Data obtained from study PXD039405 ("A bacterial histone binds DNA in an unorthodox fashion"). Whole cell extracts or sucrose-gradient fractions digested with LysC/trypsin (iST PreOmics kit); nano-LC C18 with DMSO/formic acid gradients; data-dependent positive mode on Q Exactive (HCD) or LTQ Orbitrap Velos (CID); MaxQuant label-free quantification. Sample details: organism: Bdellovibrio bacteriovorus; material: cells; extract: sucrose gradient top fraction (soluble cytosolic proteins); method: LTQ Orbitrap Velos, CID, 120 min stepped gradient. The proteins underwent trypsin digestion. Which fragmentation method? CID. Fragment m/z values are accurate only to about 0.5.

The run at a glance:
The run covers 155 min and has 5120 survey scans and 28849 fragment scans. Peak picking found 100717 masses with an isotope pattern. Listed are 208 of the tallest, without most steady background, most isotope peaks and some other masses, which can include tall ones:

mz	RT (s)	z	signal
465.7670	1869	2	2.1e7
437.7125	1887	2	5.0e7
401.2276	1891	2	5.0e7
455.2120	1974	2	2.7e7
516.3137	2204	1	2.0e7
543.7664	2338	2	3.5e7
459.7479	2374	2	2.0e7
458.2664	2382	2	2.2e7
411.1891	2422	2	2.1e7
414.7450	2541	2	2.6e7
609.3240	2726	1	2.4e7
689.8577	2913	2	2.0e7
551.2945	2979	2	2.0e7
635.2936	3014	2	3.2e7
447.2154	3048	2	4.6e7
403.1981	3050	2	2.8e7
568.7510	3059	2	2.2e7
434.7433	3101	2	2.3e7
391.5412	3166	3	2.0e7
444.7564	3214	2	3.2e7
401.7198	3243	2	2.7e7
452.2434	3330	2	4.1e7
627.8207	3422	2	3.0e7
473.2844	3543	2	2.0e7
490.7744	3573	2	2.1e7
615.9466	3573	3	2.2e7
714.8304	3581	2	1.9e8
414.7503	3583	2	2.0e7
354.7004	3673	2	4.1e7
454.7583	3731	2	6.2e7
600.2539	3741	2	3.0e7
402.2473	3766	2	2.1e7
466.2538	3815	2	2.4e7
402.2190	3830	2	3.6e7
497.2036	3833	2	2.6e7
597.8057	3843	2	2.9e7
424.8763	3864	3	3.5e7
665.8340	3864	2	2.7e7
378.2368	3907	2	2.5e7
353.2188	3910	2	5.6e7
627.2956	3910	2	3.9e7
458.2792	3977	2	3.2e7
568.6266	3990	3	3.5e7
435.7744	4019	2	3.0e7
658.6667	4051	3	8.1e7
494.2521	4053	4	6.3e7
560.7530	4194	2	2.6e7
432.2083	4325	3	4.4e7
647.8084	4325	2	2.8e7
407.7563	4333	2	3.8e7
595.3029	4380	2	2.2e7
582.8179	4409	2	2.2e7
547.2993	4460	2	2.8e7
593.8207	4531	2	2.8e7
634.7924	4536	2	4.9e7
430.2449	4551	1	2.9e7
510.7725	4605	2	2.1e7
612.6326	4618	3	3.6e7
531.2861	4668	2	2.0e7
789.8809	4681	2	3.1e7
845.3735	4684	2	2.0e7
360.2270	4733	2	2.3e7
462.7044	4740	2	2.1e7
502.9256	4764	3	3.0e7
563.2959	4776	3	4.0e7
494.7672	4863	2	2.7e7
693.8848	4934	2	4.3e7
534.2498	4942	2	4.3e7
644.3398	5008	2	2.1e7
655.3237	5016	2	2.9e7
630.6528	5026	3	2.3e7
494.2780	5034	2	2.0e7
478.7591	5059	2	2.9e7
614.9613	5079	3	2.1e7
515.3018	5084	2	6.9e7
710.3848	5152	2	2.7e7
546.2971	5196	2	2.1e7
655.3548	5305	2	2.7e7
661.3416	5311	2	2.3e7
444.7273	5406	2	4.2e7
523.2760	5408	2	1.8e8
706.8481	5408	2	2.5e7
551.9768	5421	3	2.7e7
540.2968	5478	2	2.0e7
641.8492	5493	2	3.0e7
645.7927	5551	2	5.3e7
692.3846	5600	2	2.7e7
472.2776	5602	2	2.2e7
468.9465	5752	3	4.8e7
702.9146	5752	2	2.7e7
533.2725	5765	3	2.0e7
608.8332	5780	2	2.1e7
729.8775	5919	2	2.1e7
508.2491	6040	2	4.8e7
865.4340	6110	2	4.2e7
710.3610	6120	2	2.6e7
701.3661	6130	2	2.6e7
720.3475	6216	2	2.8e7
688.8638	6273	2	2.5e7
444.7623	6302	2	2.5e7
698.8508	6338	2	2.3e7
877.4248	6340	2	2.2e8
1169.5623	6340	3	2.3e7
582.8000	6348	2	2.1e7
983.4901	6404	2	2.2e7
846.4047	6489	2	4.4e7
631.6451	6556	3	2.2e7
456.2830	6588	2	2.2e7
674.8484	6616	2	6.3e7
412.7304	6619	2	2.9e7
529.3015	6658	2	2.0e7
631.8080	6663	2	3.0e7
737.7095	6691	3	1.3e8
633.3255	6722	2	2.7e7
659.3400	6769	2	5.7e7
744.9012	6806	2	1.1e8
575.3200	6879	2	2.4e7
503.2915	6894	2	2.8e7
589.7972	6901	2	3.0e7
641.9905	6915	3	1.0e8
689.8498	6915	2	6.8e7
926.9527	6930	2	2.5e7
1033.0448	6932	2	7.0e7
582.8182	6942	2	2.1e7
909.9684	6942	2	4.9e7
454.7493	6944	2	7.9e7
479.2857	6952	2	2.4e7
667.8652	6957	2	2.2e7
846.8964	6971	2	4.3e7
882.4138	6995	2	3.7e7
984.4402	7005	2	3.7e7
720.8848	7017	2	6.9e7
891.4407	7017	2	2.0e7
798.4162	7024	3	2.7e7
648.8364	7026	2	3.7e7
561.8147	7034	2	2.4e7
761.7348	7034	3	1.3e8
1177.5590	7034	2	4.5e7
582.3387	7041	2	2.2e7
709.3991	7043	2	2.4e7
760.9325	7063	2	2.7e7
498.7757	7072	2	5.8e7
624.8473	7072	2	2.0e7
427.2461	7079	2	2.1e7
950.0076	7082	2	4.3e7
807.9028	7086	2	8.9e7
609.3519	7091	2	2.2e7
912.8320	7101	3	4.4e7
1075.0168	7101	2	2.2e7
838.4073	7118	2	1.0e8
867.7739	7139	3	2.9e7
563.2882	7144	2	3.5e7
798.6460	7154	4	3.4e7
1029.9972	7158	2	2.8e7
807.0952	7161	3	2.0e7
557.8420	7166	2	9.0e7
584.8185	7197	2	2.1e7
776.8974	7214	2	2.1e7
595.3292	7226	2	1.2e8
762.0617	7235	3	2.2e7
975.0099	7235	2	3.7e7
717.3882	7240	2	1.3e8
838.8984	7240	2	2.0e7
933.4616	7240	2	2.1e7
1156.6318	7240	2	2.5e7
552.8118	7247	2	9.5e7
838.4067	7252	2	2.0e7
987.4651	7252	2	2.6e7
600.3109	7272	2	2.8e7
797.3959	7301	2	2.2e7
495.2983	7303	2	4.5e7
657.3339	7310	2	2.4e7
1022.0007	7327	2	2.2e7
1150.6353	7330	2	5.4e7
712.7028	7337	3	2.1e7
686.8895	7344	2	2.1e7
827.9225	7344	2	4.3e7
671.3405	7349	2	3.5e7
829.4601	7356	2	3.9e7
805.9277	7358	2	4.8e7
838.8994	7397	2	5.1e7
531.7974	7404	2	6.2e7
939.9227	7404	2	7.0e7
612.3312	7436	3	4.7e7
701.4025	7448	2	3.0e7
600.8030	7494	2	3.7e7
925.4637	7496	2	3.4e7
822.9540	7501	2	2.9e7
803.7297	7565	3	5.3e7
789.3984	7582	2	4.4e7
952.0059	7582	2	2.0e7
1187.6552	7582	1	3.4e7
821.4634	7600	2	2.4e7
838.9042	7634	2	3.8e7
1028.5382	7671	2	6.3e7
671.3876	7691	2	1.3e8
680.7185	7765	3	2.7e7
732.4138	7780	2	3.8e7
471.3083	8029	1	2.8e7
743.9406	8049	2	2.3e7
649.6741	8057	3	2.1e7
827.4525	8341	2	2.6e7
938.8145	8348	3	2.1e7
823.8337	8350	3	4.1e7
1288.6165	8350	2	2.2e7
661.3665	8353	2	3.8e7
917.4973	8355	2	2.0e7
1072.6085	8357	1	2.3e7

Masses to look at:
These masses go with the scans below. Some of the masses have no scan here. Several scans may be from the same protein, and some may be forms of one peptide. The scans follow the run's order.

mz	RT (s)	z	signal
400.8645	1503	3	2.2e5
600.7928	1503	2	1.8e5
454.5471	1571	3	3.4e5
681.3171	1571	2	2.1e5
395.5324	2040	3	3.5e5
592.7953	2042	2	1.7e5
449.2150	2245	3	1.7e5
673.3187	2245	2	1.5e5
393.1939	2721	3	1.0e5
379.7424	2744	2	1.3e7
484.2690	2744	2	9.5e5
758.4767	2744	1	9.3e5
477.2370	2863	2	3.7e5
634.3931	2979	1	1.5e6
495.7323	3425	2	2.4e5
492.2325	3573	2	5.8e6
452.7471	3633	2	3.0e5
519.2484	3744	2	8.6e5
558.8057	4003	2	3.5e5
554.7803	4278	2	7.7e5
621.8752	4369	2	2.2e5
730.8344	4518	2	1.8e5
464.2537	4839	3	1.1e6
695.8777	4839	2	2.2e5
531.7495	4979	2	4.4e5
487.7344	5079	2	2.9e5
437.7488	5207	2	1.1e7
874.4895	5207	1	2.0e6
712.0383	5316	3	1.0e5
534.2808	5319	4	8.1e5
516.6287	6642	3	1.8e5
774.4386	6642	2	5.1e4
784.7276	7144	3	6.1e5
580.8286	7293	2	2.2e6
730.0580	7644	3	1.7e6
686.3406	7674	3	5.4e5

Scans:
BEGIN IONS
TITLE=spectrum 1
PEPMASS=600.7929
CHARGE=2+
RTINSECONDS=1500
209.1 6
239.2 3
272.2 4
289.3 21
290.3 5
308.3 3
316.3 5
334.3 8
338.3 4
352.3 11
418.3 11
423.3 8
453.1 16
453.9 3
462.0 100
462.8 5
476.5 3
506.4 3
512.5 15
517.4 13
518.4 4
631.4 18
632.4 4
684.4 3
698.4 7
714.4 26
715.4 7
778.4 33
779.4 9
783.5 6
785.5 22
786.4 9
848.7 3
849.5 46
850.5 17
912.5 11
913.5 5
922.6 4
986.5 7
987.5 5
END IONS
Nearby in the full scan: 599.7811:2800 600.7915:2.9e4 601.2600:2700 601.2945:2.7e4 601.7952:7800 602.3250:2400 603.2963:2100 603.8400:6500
Peak annotations: 289.3: y(2) | 418.3: y(3) | 517.4: y(4) | 631.4: y(5) | 316.3: y(5)^2 | 778.4: y(6) | 849.5: y(7) | 986.5: y(8) | 352.3: b(3) | 423.3: b(4) | 684.4: b(6) | 783.5: b(7) | 912.5: b(8) | 272.2: y(2)-NH3 | 334.3: b(3)-H2O | 518.4: y(4) M+1 | 632.4: y(5) M+1 | 779.4: y(6) M+1 | 850.5: y(7) M+1 | 913.5: b(8) M+1 | 987.5: y(8) M+1
Candidate peptides:
* ITHAM(ox)NVENR [high]
Source protein: ABC transporter substrate binding protein (Bd3413, Q6MHX1)

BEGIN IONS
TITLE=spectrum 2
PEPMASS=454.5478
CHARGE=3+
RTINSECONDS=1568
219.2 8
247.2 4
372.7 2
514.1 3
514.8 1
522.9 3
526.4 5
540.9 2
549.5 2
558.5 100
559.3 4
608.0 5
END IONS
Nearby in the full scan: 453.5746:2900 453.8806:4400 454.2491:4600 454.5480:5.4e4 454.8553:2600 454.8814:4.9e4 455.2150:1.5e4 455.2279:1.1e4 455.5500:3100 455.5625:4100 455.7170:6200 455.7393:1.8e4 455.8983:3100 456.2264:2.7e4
Peak annotations: 522.9: y(10)^2 | 558.5: y(11)^2 | 372.7: y(11)^3 | 608.0: y(12)^2 | 247.2: b(2)
Candidate peptides:
* FVAQM(ox)NAHGGGEK [fairly high]
Source protein: ABC transporter substrate binding protein (Bd3413, Q6MHX1)

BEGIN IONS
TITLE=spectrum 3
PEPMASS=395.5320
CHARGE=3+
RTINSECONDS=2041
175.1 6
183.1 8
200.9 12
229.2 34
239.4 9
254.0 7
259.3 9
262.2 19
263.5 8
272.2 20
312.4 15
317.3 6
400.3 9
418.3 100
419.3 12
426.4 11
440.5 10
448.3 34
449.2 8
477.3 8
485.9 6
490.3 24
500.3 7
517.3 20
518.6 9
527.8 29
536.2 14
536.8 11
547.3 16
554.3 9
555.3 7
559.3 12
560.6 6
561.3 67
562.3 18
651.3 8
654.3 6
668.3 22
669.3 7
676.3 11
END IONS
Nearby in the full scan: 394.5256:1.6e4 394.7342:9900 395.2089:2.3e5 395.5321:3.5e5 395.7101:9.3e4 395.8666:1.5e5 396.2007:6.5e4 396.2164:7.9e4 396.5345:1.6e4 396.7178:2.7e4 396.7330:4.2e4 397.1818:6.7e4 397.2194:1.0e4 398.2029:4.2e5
Compared with scan 1, the neutral mass is about 16.00 Da lighter. The peaks in common include scan 1's y(3) and y(4). Moved by the same mass: scan 1's b(6) to 668.3.
Peak annotations: 175.1: y(1) | 418.3: y(3) | 517.3: y(4) | 259.3: y(4)^2 | 485.9: y(8)^2 | 554.3: b(5) | 668.3: b(6) | 272.2: y(2)-NH3 | 400.3: y(3)-H2O | 500.3: y(4)-NH3 | 651.3: b(6)-NH3 | 536.2: y(9)^2 or b(5)-H2O | 419.3: y(3) M+1 | 669.3: b(6) M+1
Candidate peptides:
* ITHAMNVENR [high]
Source protein: ABC transporter substrate binding protein (Bd3413, Q6MHX1)

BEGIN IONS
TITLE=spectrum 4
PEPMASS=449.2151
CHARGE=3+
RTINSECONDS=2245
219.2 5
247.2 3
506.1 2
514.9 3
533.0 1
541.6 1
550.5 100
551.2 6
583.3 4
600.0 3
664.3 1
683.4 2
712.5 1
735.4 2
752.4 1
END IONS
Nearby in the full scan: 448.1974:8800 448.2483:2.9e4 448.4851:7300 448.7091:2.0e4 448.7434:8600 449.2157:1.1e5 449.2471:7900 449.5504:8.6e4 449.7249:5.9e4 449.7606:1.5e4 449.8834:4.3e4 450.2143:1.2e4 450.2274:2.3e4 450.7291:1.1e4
Against scan 2, the neutral mass is about 16.00 Da lighter. The peaks in common include scan 2's b(2). Shifted by that mass, divided by the ion's charge: scan 2's y(10)^2 to 514.9, y(11)^2 to 550.5, y(12)^2 to 600.0.
Peak annotations: 514.9: y(10)^2 | 550.5: y(11)^2 | 600.0: y(12)^2 | 247.2: b(2)
Candidate peptides:
* FVAQMNAHGGGEK [fairly high]
Source protein: ABC transporter substrate binding protein (Bd3413, Q6MHX1)

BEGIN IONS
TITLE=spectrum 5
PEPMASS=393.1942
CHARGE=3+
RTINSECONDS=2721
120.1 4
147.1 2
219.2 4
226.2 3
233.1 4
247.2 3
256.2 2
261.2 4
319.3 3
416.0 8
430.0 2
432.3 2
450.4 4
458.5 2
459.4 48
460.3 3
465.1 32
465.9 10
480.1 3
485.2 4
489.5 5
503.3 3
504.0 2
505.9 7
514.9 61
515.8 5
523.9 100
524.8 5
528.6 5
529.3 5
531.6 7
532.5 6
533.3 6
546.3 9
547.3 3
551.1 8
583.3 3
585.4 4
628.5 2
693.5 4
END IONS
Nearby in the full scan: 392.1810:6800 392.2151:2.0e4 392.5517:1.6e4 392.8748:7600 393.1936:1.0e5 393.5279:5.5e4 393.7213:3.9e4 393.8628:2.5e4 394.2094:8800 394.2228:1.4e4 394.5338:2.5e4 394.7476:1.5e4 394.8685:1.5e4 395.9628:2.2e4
Peak annotations: 147.1: y(1) | 489.5: y(4) | 546.3: y(5) | 693.5: y(6) | 416.0: y(7)^2 | 459.4: y(8)^2 | 523.9: y(9)^2 | 261.2: b(2) | 485.2: b(4) | 514.9: y(9)-H2O^2 | 233.1: a(2) | 120.1: F immonium | 547.3: y(5) M+1
Candidate peptides:
* MESHFGTQIK [high]
Source protein: ABC transporter substrate binding protein (Bd3413, Q6MHX1)

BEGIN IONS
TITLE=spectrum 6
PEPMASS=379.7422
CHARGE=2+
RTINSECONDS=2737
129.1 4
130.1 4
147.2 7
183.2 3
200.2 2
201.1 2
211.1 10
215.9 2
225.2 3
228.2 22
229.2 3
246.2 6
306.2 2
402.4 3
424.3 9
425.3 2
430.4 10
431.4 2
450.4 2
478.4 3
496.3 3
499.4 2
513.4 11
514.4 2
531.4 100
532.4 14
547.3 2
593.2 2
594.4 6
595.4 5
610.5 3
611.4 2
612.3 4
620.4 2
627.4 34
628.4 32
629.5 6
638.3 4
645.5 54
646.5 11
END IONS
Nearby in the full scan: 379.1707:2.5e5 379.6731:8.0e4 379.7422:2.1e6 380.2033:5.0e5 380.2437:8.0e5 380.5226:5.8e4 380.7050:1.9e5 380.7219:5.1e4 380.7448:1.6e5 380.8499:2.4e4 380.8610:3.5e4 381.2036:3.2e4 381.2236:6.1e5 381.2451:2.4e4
Peak annotations: 147.2: y(1) | 246.2: y(2) | 430.4: y(4) | 531.4: y(5) | 645.5: y(6) | 228.2: b(2) | 612.3: b(6) | 129.1: y(1)-H2O | 130.1: y(1)-NH3 | 211.1: b(2)-NH3 | 496.3: b(5)-NH3 | 594.4: b(6)-H2O | 200.2: a(2) | 513.4: b(5) or y(5)-H2O | 431.4: y(4) M+1 | 532.4: y(5) M+1 | 646.5: y(6) M+1
Candidate peptides:
* INTAIVK [high]
Source protein: Large ribosomal subunit protein uL29 (rpmC, Q6MJ22)

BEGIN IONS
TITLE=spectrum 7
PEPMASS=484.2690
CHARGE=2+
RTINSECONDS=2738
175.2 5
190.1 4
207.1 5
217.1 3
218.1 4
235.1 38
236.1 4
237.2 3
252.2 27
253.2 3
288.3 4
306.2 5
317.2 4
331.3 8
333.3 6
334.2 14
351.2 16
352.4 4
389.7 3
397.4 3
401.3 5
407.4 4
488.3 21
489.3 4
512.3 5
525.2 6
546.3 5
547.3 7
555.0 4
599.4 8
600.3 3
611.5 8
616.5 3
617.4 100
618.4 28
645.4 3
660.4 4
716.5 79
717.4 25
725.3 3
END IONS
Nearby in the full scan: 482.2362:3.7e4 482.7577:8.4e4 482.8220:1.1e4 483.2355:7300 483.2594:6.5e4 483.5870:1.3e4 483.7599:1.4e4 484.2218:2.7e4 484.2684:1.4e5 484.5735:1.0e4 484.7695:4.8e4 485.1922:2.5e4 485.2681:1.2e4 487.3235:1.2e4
Peak annotations: 175.2: y(1) | 288.3: y(2) | 401.3: y(3) | 488.3: y(4) | 617.4: y(5) | 716.5: y(6) | 252.2: b(2) | 351.2: b(3) | 599.4: y(5)-H2O | 235.1: b(2)-NH3 | 333.3: b(3)-H2O | 334.2: b(3)-NH3 | 352.4: b(3) M+1 | 489.3: y(4) M+1 | 618.4: y(5) M+1 | 717.4: y(6) M+1
Candidate peptides:
* NHVESLLR [high]
Source protein: ABC transporter substrate binding protein (Bd3413, Q6MHX1)

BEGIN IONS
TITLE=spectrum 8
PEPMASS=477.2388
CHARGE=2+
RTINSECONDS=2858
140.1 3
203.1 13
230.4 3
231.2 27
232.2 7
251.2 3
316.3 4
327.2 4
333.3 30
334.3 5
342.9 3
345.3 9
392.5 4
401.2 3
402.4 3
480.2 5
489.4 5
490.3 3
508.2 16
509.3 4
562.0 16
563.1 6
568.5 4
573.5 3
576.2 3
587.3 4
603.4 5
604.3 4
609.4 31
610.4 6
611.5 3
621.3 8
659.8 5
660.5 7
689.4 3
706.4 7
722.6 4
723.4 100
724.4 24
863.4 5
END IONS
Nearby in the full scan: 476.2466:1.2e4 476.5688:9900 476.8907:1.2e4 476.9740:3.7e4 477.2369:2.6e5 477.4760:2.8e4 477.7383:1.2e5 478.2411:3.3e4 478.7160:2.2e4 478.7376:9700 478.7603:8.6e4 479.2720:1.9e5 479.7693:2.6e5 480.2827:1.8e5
Peak annotations: 232.2: y(2) | 333.3: y(3) | 609.4: y(5) | 723.4: y(6) | 231.2: b(2) | 345.3: b(3) | 508.2: b(4) | 621.3: b(5) | 706.4: y(6)-NH3 | 327.2: b(3)-H2O | 603.4: b(5)-H2O | 203.1: a(2) | 480.2: a(4) | 509.3: b(4) M+1 | 610.4: y(5) M+1 | 724.4: y(6) M+1
Candidate peptides:
* TENYITGR [high]
Source protein: Phosphate import ATP-binding protein PstB (pstB, Q6MMH0)

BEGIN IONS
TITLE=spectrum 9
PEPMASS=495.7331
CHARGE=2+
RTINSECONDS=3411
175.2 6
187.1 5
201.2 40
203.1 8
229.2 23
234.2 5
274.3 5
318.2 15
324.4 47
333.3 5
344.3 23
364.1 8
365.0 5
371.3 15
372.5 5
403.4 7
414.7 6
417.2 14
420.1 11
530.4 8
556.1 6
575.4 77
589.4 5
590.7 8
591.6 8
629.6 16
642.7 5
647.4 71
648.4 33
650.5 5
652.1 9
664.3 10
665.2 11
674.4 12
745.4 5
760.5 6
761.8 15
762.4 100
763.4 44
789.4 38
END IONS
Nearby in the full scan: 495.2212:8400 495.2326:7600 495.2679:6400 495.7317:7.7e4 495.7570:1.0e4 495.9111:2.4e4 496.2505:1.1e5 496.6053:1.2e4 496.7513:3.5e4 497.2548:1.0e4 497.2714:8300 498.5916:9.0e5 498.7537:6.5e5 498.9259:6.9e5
Peak annotations: 175.2: y(1) | 274.3: y(2) | 403.4: y(3) | 647.4: y(5) | 324.4: y(5)^2 | 762.4: y(6) | 229.2: b(2) | 344.3: b(3) | 745.4: y(6)-NH3 | 201.2: a(2) | 648.4: y(5) M+1 | 763.4: y(6) M+1
Candidate peptides:
* DIDPM(ox)EVR [high]
Source protein: Phosphate import ATP-binding protein PstB (pstB, Q6MMH0)

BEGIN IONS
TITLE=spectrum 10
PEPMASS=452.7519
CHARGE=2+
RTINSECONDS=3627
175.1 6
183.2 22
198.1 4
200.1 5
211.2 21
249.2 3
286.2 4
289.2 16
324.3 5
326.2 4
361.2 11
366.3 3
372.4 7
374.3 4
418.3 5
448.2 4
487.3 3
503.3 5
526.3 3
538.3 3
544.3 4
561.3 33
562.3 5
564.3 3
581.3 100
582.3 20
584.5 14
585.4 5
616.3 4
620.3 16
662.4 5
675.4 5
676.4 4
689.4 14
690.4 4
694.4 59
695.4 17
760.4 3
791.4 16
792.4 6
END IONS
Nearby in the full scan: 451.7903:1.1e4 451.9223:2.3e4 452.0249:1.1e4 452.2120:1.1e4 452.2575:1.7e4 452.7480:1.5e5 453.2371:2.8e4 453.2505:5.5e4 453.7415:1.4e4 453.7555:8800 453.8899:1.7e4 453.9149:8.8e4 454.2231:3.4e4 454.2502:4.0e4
Peak annotations: 175.1: y(1) | 289.2: y(2) | 418.3: y(3) | 581.3: y(4) | 694.4: y(5) | 791.4: y(6) | 211.2: b(2) | 324.3: b(3) | 487.3: b(4) | 616.3: b(5) | 564.3: y(4)-NH3 | 183.2: a(2) | 582.3: y(4) M+1 | 695.4: y(5) M+1 | 792.4: y(6) M+1
Candidate peptides:
* LPIYENR [medium]
* LPLYENR [very low]
The sequence fits with Ile and with Leu.
Source protein: Phosphate import ATP-binding protein PstB (pstB, Q6MMH0)

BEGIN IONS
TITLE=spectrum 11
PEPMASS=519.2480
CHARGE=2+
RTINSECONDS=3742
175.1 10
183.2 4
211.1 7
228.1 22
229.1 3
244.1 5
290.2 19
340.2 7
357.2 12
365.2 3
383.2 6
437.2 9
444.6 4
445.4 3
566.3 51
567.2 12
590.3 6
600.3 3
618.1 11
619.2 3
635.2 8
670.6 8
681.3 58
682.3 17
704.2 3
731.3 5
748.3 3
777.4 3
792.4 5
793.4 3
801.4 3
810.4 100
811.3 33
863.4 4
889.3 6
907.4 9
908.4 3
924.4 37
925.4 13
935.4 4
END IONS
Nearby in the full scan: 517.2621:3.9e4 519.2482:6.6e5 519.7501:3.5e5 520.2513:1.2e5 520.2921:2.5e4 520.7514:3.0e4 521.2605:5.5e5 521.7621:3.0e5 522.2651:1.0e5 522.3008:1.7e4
Peak annotations: 175.1: y(1) | 290.2: y(2) | 566.3: y(4) | 681.3: y(5) | 810.4: y(6) | 924.4: y(7) | 228.1: b(2) | 357.2: b(3) | 635.2: b(5) | 748.3: b(6) | 863.4: b(7) | 792.4: y(6)-H2O | 907.4: y(7)-NH3 | 211.1: b(2)-NH3 | 340.2: b(3)-NH3 | 731.3: b(6)-NH3 | 567.2: y(4) M+1 | 682.3: y(5) M+1 | 811.3: y(6) M+1 | 908.4: y(7)-NH3 M+1 | 925.4: y(7) M+1
Candidate peptides:
* INEDYIDR [high]
Source protein: ABC transporter substrate binding protein (Bd3413, Q6MHX1)

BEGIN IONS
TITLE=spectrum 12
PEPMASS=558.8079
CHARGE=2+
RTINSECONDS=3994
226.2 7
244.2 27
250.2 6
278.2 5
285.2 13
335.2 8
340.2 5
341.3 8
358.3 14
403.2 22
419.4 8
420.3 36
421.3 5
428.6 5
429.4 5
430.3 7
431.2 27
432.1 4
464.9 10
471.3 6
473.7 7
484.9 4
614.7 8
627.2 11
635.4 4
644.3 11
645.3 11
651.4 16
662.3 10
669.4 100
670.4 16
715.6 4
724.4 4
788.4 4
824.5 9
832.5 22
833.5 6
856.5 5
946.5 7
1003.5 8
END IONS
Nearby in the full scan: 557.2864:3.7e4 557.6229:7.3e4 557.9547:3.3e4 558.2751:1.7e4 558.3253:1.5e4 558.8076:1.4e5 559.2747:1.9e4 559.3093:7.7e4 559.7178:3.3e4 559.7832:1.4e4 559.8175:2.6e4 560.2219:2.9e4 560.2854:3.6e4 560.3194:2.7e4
Peak annotations: 244.2: y(2) | 358.3: y(3) | 669.4: y(6) | 335.2: y(6)^2 | 832.5: y(7) | 946.5: y(8) | 473.7: y(8)^2 | 1003.5: y(9) | 285.2: b(3) | 662.3: b(6) | 226.2: y(2)-H2O | 340.2: y(3)-H2O | 651.4: y(6)-H2O | 464.9: y(8)-H2O^2 | 431.2: b(4)-NH3 | 644.3: b(6)-H2O | 645.3: b(6)-NH3 | 856.5: b(8)-NH3 | 420.3: a(4) | 432.1: b(4)-NH3 M+1 | 670.4: y(6) M+1 | 833.5: y(7) M+1
Candidate peptides:
* LGNYLTPNPK [high]
Source protein: Lipoate-protein ligase A (lplA, P60809)

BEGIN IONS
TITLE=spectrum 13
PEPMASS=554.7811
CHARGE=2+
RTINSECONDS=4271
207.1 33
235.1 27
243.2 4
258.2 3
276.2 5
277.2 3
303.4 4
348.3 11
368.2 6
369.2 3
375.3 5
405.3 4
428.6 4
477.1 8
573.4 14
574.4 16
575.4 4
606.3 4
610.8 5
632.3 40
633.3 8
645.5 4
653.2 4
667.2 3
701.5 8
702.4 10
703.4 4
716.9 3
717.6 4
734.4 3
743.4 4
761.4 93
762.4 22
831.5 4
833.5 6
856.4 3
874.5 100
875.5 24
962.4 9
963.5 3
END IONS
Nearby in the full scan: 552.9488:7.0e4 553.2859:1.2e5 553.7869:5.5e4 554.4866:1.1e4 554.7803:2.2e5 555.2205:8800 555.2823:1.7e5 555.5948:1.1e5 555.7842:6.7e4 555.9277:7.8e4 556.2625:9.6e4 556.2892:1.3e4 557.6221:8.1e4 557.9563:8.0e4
Peak annotations: 276.2: y(2) | 375.3: y(3) | 632.3: y(5) | 761.4: y(6) | 874.5: y(7) | 235.1: b(2) | 348.3: b(3) | 477.1: b(4) | 606.3: b(5) | 734.4: b(6) | 833.5: b(7) | 962.4: b(8) | 258.2: y(2)-H2O | 743.4: y(6)-H2O | 856.4: y(7)-H2O | 207.1: a(2) | 633.3: y(5) M+1 | 762.4: y(6) M+1 | 875.5: y(7) M+1 | 963.5: b(8) M+1
Candidate peptides:
* SFIEEQVEK [high]
Source protein: Phosphate import ATP-binding protein PstB (pstB, Q6MMH0)

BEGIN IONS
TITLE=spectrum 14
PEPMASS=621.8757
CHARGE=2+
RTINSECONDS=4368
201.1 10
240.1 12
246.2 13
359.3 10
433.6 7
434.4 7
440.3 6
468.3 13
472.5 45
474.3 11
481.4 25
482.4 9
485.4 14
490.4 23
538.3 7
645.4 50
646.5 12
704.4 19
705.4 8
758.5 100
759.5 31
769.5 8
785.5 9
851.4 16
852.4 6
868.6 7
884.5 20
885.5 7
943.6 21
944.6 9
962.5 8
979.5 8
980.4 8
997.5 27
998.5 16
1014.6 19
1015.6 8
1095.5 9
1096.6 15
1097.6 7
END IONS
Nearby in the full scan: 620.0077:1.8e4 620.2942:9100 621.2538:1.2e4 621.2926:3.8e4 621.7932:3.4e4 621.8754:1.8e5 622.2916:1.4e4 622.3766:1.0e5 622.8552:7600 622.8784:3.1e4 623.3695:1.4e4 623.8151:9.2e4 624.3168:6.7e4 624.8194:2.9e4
Relative to scan 6, the neutral mass is about 484.27 Da heavier. The peaks in common include that scan's y(2) and y(6). Moved by the same mass: scan 6's b(6) to 1096.6 (b(10) here).
Peak annotations: 246.2: y(2) | 359.3: y(3) | 645.4: y(6) | 758.5: y(7) | 943.6: y(8) | 472.5: y(8)^2 | 1014.6: y(9) | 485.4: b(4) | 884.5: b(8) | 997.5: b(9) | 1096.6: b(10) | 468.3: b(4)-NH3 | 979.5: b(9)-H2O | 201.1: a(2) | 646.5: y(6) M+1 | 759.5: y(7) M+1 | 885.5: b(8) M+1 | 944.6: y(8) M+1 | 998.5: b(9) M+1 | 1015.6: y(9) M+1 | 1097.6: b(10) M+1
Candidate peptides:
* DIAK(cam)INTAIVK [fairly high]
Source protein: Large ribosomal subunit protein uL29 (rpmC, Q6MJ22)

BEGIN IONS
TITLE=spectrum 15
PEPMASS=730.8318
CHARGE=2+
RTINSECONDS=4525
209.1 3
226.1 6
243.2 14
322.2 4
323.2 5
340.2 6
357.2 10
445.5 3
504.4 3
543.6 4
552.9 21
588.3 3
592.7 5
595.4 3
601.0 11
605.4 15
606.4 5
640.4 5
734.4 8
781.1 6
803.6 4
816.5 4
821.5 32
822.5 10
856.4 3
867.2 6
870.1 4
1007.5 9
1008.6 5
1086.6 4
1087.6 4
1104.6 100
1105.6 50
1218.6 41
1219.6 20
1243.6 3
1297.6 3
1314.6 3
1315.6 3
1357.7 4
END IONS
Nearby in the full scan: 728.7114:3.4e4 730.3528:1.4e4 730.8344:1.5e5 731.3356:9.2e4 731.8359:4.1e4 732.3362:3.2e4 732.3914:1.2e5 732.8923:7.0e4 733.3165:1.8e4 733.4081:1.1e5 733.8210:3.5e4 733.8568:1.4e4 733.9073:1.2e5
Peak annotations: 445.5: y(4) | 605.4: y(5) | 734.4: y(6) | 821.5: y(7) | 1007.5: y(8) | 504.4: y(8)^2 | 1104.6: y(9) | 552.9: y(9)^2 | 1218.6: y(10) | 243.2: b(2) | 357.2: b(3) | 640.4: b(5) | 856.4: b(7) | 1243.6: b(10) | 1314.6: b(11) | 588.3: y(5)-NH3 | 1086.6: y(9)-H2O | 601.0: y(10)-H2O^2 | 226.1: b(2)-NH3 | 340.2: b(3)-NH3 | 1297.6: b(11)-NH3 | 606.4: y(5) M+1 | 822.5: y(7) M+1 | 1008.6: y(8) M+1 | 1105.6: y(9) M+1 | 1219.6: y(10) M+1 | 1315.6: b(11) M+1
Candidate peptides:
* NQNPWSEC(cam)NLAK [high]
Source protein: Lipoate-protein ligase A (lplA, P60809)

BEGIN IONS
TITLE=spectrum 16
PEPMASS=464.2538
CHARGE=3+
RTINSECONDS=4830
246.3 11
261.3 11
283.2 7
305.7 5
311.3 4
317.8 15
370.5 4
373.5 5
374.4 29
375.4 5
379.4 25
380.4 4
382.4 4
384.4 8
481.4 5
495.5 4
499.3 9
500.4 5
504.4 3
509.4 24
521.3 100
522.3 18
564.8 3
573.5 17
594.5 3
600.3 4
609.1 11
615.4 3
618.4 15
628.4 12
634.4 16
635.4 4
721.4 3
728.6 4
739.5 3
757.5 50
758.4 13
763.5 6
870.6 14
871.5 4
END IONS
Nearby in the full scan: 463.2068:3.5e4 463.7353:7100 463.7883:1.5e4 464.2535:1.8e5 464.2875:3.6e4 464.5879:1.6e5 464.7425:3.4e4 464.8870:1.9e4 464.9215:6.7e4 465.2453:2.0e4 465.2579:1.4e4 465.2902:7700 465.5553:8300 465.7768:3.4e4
Peak annotations: 246.3: y(2) | 374.4: y(3) | 521.3: y(4) | 261.3: y(4)^2 | 634.4: y(5) | 317.8: y(5)^2 | 763.5: y(6) | 382.4: y(6)^2 | 499.3: b(5) | 628.4: b(6) | 757.5: b(7) | 379.4: b(7)^2 | 870.6: b(8) | 509.4: b(9)^2 | 504.4: y(4)-NH3 | 305.7: b(6)-H2O^2 | 384.4: a(4) | 573.5: b(10)^2 or y(10)-H2O^2 | 609.1: b(11)^2 or y(11)-H2O^2 | 375.4: y(3) M+1 | 522.3: y(4) M+1 | 635.4: y(5) M+1 | 758.4: b(7) M+1 | 871.5: b(8) M+1
Candidate peptides:
* RAALSEELFQAR [high]
Source protein: Large ribosomal subunit protein uL29 (rpmC, Q6MJ22)

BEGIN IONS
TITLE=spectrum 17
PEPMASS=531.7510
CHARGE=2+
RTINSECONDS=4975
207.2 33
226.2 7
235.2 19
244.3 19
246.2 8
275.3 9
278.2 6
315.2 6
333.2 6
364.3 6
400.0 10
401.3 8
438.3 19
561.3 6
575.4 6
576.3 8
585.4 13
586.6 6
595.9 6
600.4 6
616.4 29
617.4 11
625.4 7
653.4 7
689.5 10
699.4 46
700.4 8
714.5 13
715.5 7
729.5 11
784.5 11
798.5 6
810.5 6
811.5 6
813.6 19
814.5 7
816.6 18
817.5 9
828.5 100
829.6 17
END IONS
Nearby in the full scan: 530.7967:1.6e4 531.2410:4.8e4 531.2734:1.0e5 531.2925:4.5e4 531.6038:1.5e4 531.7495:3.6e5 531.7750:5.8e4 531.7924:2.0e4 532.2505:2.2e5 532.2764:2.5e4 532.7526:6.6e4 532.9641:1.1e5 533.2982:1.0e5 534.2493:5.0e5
Peak annotations: 275.3: y(3) | 438.3: y(4) | 585.4: y(5) | 699.4: y(6) | 828.5: y(7) | 235.2: b(2) | 364.3: b(3) | 625.4: b(5) | 810.5: y(7)-H2O | 207.2: a(2) | 700.4: y(6) M+1 | 829.6: y(7) M+1
Candidate peptides:
* SFENFYAGK [high]
Source protein: Lipoate-protein ligase A (lplA, P60809)

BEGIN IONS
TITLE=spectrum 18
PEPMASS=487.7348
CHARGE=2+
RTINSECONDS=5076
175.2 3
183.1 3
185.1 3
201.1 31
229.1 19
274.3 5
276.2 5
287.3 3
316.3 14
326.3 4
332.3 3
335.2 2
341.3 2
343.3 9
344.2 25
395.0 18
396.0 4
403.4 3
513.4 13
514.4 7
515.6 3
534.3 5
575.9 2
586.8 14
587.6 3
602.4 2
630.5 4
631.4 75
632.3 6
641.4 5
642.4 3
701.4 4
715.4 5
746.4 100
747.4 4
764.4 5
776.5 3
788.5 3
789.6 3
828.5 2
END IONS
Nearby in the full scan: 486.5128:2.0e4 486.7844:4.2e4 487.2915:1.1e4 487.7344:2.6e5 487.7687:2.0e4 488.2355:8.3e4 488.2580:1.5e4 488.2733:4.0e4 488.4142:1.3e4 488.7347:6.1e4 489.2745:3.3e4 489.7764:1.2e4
Relative to scan 9, the neutral mass is about 16.00 Da lighter. Shared peaks include scan 9's b(2), b(3), y(1), y(2) and y(3). Shifted by that mass: that scan's y(5) to 631.4, y(6) to 746.4.
Peak annotations: 175.2: y(1) | 274.3: y(2) | 403.4: y(3) | 534.3: y(4) | 631.4: y(5) | 746.4: y(6) | 229.1: b(2) | 344.2: b(3) | 701.4: b(6) | 326.3: b(3)-H2O | 201.1: a(2) | 316.3: a(3) or y(5)^2 | 632.3: y(5) M+1 | 747.4: y(6) M+1
Candidate peptides:
* DIDPMEVR [high]
Source protein: Phosphate import ATP-binding protein PstB (pstB, Q6MMH0)

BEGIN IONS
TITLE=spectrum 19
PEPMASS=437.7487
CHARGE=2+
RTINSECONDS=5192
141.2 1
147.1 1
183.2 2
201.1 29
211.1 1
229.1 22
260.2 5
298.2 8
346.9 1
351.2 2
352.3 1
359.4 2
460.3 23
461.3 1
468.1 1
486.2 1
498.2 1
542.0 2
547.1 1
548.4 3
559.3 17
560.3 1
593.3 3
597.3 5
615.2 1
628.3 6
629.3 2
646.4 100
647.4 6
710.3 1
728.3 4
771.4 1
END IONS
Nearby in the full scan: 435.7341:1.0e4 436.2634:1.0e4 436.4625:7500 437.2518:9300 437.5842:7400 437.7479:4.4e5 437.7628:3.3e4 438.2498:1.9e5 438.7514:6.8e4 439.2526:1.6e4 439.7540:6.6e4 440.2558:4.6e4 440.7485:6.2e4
Peak annotations: 147.1: y(1) | 260.2: y(2) | 460.3: y(4) | 559.3: y(5) | 646.4: y(6) | 229.1: b(2) | 486.2: b(5) | 728.3: b(7) | 628.3: y(6)-H2O | 298.2: b(3)-H2O | 597.3: b(6)-H2O | 201.1: a(2) | 461.3: y(4) M+1 | 560.3: y(5) M+1 | 647.4: y(6) M+1
Candidate peptides:
* DLSVAELK [high]
Source protein: Large ribosomal subunit protein uL29 (rpmC, Q6MJ22)

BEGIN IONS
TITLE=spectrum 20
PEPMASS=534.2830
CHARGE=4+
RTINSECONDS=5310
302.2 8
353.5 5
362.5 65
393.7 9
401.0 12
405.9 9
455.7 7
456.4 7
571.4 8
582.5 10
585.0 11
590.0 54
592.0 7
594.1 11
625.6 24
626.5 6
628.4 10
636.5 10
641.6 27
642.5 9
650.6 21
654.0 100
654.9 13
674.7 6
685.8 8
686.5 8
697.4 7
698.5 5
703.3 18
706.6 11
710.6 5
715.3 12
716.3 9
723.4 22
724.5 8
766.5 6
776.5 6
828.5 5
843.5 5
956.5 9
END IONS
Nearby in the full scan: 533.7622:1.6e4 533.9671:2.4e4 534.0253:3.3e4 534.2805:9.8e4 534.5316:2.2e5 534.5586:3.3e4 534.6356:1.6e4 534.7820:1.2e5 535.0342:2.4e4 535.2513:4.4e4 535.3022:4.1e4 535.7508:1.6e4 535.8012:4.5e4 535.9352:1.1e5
Peak annotations: 723.4: y(6) | 362.5: y(6)^2 | 590.0: y(10)^2 | 393.7: y(10)^3 | 625.6: y(11)^2 | 654.0: y(12)^2 | 710.6: y(13)^2 | 674.7: y(19)^3 | 571.4: b(5) | 628.4: b(6) | 715.3: b(7) | 828.5: b(8) | 956.5: b(10) | 592.0: b(12)^2 | 706.6: b(14)^2 | 724.5: y(6) M+1
Candidate peptides:
* IDRGEGSLGALINDPSIHNR [high]
Source protein: ABC transporter substrate binding protein (Bd3413, Q6MHX1)

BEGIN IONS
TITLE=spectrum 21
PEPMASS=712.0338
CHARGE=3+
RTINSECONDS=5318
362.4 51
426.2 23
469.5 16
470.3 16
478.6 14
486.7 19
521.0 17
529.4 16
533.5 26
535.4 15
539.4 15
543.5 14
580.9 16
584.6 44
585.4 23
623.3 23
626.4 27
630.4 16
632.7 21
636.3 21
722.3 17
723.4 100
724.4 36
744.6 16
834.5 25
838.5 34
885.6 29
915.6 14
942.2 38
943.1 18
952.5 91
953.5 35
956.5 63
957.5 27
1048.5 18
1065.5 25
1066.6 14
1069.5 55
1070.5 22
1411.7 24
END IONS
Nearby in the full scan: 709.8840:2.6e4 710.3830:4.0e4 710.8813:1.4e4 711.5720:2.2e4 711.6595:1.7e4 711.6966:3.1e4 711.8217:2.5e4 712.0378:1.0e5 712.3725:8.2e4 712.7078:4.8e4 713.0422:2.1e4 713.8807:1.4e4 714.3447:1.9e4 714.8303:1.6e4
The same neutral mass as scan 20, in a different charge state and at about the same time. The peaks in common include that scan's b(10), y(6) and y(6)^2.
Peak annotations: 426.2: y(3) | 539.4: y(4) | 626.4: y(5) | 723.4: y(6) | 362.4: y(6)^2 | 838.5: y(7) | 952.5: y(8) | 1065.5: y(9) | 533.5: y(9)^2 | 636.3: y(18)^3 | 885.6: b(9) | 956.5: b(10) | 478.6: b(10)^2 | 1069.5: b(11) | 535.4: b(11)^2 | 1411.7: b(14) | 1048.5: y(9)-NH3 | 580.9: y(10)-H2O^2 | 724.4: y(6) M+1 | 957.5: b(10) M+1 | 1066.6: y(9) M+1 | 1070.5: b(11) M+1
Candidate peptides:
* IDRGEGSLGALINDPSIHNR [fairly high]
Source protein: ABC transporter substrate binding protein (Bd3413, Q6MHX1)

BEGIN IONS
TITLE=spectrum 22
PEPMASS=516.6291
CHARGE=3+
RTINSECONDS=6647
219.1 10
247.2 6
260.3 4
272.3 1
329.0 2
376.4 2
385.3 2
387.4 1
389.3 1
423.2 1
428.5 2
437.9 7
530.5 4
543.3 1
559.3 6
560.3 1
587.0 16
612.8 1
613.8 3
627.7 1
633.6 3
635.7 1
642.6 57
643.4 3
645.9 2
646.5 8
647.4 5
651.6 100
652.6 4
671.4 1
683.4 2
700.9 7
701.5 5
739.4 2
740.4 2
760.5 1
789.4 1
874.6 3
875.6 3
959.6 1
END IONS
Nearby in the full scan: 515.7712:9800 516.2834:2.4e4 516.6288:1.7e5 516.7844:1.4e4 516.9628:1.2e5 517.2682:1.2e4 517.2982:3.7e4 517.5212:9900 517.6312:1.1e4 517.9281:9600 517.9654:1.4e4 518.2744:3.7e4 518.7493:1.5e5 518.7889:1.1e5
Against scan 19, this peptide measures about 673.38 Da heavier. Shared peaks include scan 19's y(2), y(5) and y(6).
Peak annotations: 260.3: y(2) | 559.3: y(5) | 646.5: y(6) | 874.6: y(8) | 437.9: y(8)^2 | 530.5: y(9)^2 | 587.0: y(10)^2 | 651.6: y(11)^2 | 700.9: y(12)^2 | 247.2: b(2) | 642.6: y(11)-H2O^2 | 219.1: a(2) | 560.3: y(5) M+1
Candidate peptides:
* FVEIK(cam)DLSVAELK [fairly high]
Source protein: Large ribosomal subunit protein uL29 (rpmC, Q6MJ22)

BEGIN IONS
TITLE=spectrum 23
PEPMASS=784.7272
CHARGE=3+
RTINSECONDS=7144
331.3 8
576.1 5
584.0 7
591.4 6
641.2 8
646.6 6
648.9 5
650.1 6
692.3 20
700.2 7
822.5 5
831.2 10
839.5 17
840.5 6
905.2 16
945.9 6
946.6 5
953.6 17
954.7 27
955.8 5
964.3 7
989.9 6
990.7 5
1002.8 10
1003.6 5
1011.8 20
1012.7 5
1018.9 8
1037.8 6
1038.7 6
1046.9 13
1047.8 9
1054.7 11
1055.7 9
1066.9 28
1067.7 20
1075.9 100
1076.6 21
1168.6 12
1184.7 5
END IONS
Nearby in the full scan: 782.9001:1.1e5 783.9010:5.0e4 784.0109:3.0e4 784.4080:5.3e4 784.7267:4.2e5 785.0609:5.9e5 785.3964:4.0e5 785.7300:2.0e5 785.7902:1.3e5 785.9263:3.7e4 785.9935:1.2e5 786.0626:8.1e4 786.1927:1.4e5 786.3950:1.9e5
Peak annotations: 331.3: y(3) | 591.4: y(5) | 692.3: y(6) | 839.5: y(7) | 953.6: y(8) | 1054.7: y(9) | 1168.6: y(10) | 648.9: y(11)^2 | 905.2: y(15)^2 | 954.7: y(16)^2 | 989.9: y(17)^2 | 1018.9: y(18)^2 | 1075.9: y(20)^2 | 1184.7: b(12) | 650.1: b(13)^2 | 700.2: b(14)^2 | 831.2: b(16)^2 | 1011.8: b(19)^2 | 584.0: b(12)-H2O^2 | 1002.8: b(19)-H2O^2 | 1046.9: y(19)^2 or b(20)-NH3^2 | 840.5: y(7) M+1 | 1055.7: y(9) M+1
Candidate peptides:
* TTGGGAVFHDLQNTNFTFLSPK [high]
Source protein: Lipoate-protein ligase A (lplA, P60809)

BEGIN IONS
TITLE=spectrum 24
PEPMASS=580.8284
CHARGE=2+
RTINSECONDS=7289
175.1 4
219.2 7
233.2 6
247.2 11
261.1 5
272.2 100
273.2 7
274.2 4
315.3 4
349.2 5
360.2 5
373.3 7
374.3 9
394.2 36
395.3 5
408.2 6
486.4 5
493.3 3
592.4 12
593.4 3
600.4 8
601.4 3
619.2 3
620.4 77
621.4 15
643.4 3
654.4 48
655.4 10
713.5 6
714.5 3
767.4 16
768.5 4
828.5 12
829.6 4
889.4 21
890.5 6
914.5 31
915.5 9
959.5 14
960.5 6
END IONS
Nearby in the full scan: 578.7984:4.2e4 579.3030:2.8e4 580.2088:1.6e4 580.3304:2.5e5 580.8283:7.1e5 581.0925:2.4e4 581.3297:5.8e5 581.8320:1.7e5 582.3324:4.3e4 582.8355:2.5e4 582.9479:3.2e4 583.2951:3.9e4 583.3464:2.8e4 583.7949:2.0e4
Peak annotations: 175.1: y(1) | 272.2: y(2) | 654.4: y(6) | 767.4: y(7) | 914.5: y(8) | 247.2: b(2) | 394.2: b(3) | 620.4: b(5) | 889.4: b(8) | 219.2: a(2) | 592.4: a(5) | 395.3: b(3) M+1 | 621.4: b(5) M+1 | 655.4: y(6) M+1 | 768.5: y(7) M+1 | 890.5: b(8) M+1 | 915.5: y(8) M+1
Candidate peptides:
* FVFIIPGDPR [high]
Source protein: ABC transporter substrate binding protein (Bd3413, Q6MHX1)

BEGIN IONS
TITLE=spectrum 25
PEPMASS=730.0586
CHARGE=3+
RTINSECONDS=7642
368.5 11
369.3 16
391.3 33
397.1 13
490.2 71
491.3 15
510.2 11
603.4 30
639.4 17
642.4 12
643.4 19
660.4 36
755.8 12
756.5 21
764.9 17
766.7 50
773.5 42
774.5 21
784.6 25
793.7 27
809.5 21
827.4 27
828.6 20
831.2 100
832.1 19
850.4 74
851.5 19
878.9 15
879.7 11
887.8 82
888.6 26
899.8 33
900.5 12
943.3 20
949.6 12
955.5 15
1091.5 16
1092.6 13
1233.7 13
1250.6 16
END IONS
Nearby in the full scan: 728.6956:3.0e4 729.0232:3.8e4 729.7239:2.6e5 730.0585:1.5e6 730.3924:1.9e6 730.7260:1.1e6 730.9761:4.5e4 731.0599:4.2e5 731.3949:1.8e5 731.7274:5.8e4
Peak annotations: 391.3: y(3) | 490.2: y(4) | 603.4: y(5) | 660.4: y(6) | 773.5: y(7) | 1233.7: y(11) | 766.7: y(14)^2 | 831.2: y(15)^2 | 887.8: y(16)^2 | 827.4: b(8) | 955.5: b(9) | 764.9: b(14)^2 | 793.7: b(15)^2 | 850.4: b(16)^2 | 899.8: b(17)^2 | 943.3: b(18)^2 | 642.4: y(6)-H2O | 643.4: y(6)-NH3 | 397.1: b(4)-H2O | 510.2: b(5)-H2O | 639.4: b(6)-H2O | 809.5: b(8)-H2O | 1250.6: b(12)-H2O | 784.6: b(15)-H2O^2 | 491.3: y(4) M+1 | 774.5: y(7) M+1
Candidate peptides:
* EGDILEVAKPTDFLGIVSER [high]
Source protein: ABC transporter substrate binding protein (Bd3413, Q6MHX1)

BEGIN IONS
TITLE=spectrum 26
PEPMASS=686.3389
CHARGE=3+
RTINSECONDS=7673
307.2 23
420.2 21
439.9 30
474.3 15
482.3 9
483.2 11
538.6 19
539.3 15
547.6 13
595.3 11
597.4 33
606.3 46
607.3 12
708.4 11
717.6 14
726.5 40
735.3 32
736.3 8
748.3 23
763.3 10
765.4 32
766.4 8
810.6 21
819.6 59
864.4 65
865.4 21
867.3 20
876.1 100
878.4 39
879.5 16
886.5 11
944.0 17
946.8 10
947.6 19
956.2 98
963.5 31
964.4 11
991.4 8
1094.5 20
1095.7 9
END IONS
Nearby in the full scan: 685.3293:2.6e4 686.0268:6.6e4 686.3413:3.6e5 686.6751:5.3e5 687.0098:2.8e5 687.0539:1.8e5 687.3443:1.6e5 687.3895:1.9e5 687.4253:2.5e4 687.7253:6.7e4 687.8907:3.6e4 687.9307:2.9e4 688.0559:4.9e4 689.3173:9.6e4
Peak annotations: 307.2: y(2) | 420.2: y(3) | 606.3: y(4) | 735.3: y(5) | 864.4: y(6) | 963.5: y(7) | 482.3: y(7)^2 | 595.3: b(5) | 708.4: b(6) | 765.4: b(7) | 878.4: b(8) | 439.9: b(8)^2 | 483.2: b(9)^2 | 1094.5: b(10) | 597.4: b(11)^2 | 726.5: b(13)^2 | 819.6: b(14)^2 | 876.1: b(15)^2 | 956.2: b(16)^2 | 748.3: b(7)-NH3 | 474.3: b(9)-H2O^2 | 810.6: b(14)-H2O^2 | 539.3: b(10)-NH3^2 or b(10)-H2O^2 | 607.3: y(4) M+1 | 736.3: y(5) M+1 | 766.4: b(7) M+1 | 865.4: y(6) M+1 | 879.5: b(8) M+1 | 964.4: y(7) M+1 | 1095.7: b(10) M+1
Candidate peptides:
* HTELNLGLSEVEEWLC(cam)K [high]
Source protein: Lipoate-protein ligase A (lplA, P60809)

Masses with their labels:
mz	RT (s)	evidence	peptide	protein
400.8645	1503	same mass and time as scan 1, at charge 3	ITHAM(ox)NVENR	ABC transporter substrate binding protein (Q6MHX1)
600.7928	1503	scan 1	ITHAM(ox)NVENR	ABC transporter substrate binding protein (Q6MHX1)
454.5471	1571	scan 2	FVAQM(ox)NAHGGGEK	ABC transporter substrate binding protein (Q6MHX1)
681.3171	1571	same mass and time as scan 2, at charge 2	FVAQM(ox)NAHGGGEK	ABC transporter substrate binding protein (Q6MHX1)
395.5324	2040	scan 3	ITHAMNVENR	ABC transporter substrate binding protein (Q6MHX1)
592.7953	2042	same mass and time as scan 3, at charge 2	ITHAMNVENR	ABC transporter substrate binding protein (Q6MHX1)
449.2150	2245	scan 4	FVAQMNAHGGGEK	ABC transporter substrate binding protein (Q6MHX1)
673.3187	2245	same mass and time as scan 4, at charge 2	FVAQMNAHGGGEK	ABC transporter substrate binding protein (Q6MHX1)
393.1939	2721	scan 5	MESHFGTQIK	ABC transporter substrate binding protein (Q6MHX1)
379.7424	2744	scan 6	INTAIVK	rpmC
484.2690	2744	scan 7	NHVESLLR	ABC transporter substrate binding protein (Q6MHX1)
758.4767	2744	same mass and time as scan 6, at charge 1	INTAIVK	rpmC
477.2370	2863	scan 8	TENYITGR	pstB
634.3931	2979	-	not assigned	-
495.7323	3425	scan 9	DIDPM(ox)EVR	pstB
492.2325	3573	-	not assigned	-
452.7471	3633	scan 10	LPIYENR (I or L uncertain)	pstB
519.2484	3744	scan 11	INEDYIDR	ABC transporter substrate binding protein (Q6MHX1)
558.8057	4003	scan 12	LGNYLTPNPK	lplA
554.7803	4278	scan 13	SFIEEQVEK	pstB
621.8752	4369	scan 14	DIAK(cam)INTAIVK	rpmC
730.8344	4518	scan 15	NQNPWSEC(cam)NLAK	lplA
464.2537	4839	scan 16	RAALSEELFQAR	rpmC
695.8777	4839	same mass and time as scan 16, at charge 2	RAALSEELFQAR	rpmC
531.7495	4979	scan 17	SFENFYAGK	lplA
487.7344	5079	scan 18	DIDPMEVR	pstB
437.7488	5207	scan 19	DLSVAELK	rpmC
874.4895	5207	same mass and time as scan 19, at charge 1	DLSVAELK	rpmC
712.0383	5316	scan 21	IDRGEGSLGALINDPSIHNR	ABC transporter substrate binding protein (Q6MHX1)
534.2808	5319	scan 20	IDRGEGSLGALINDPSIHNR	ABC transporter substrate binding protein (Q6MHX1)
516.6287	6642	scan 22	FVEIK(cam)DLSVAELK	rpmC
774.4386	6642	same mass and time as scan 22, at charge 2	FVEIK(cam)DLSVAELK	rpmC
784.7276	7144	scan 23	TTGGGAVFHDLQNTNFTFLSPK	lplA
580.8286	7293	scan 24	FVFIIPGDPR	ABC transporter substrate binding protein (Q6MHX1)
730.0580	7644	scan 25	EGDILEVAKPTDFLGIVSER	ABC transporter substrate binding protein (Q6MHX1)
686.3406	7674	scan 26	HTELNLGLSEVEEWLC(cam)K	lplA

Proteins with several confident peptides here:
- Scans 1, 2, 3, 4, 5, 7, 11, 20, 21, 24 and 25: 8 peptides of ABC transporter substrate binding protein (Bd3413, Q6MHX1). These scans cover residues 1-10, 86-93, 112-121, 127-146, 163-172, 197-209, 224-243 and 255-262 of its 271 residues.
- Scans 6, 14, 16, 19 and 22: 5 peptides of Large ribosomal subunit protein uL29 (rpmC, Q6MJ22). These scans cover residues 3-15, 18-29 and 49-59 of its 63 residues.
- Scans 8, 9, 10, 13 and 18: 4 peptides of Phosphate import ATP-binding protein PstB (pstB, Q6MMH0). These scans cover residues 27-33, 81-88, 122-130 and 246-253 of its 255 residues.
- Scans 12, 15, 17, 23 and 26: 5 peptides of Lipoate-protein ligase A (lplA, P60809). These scans cover residues 49-60, 72-93, 162-171, 207-215 and 319-335 of its 339 residues.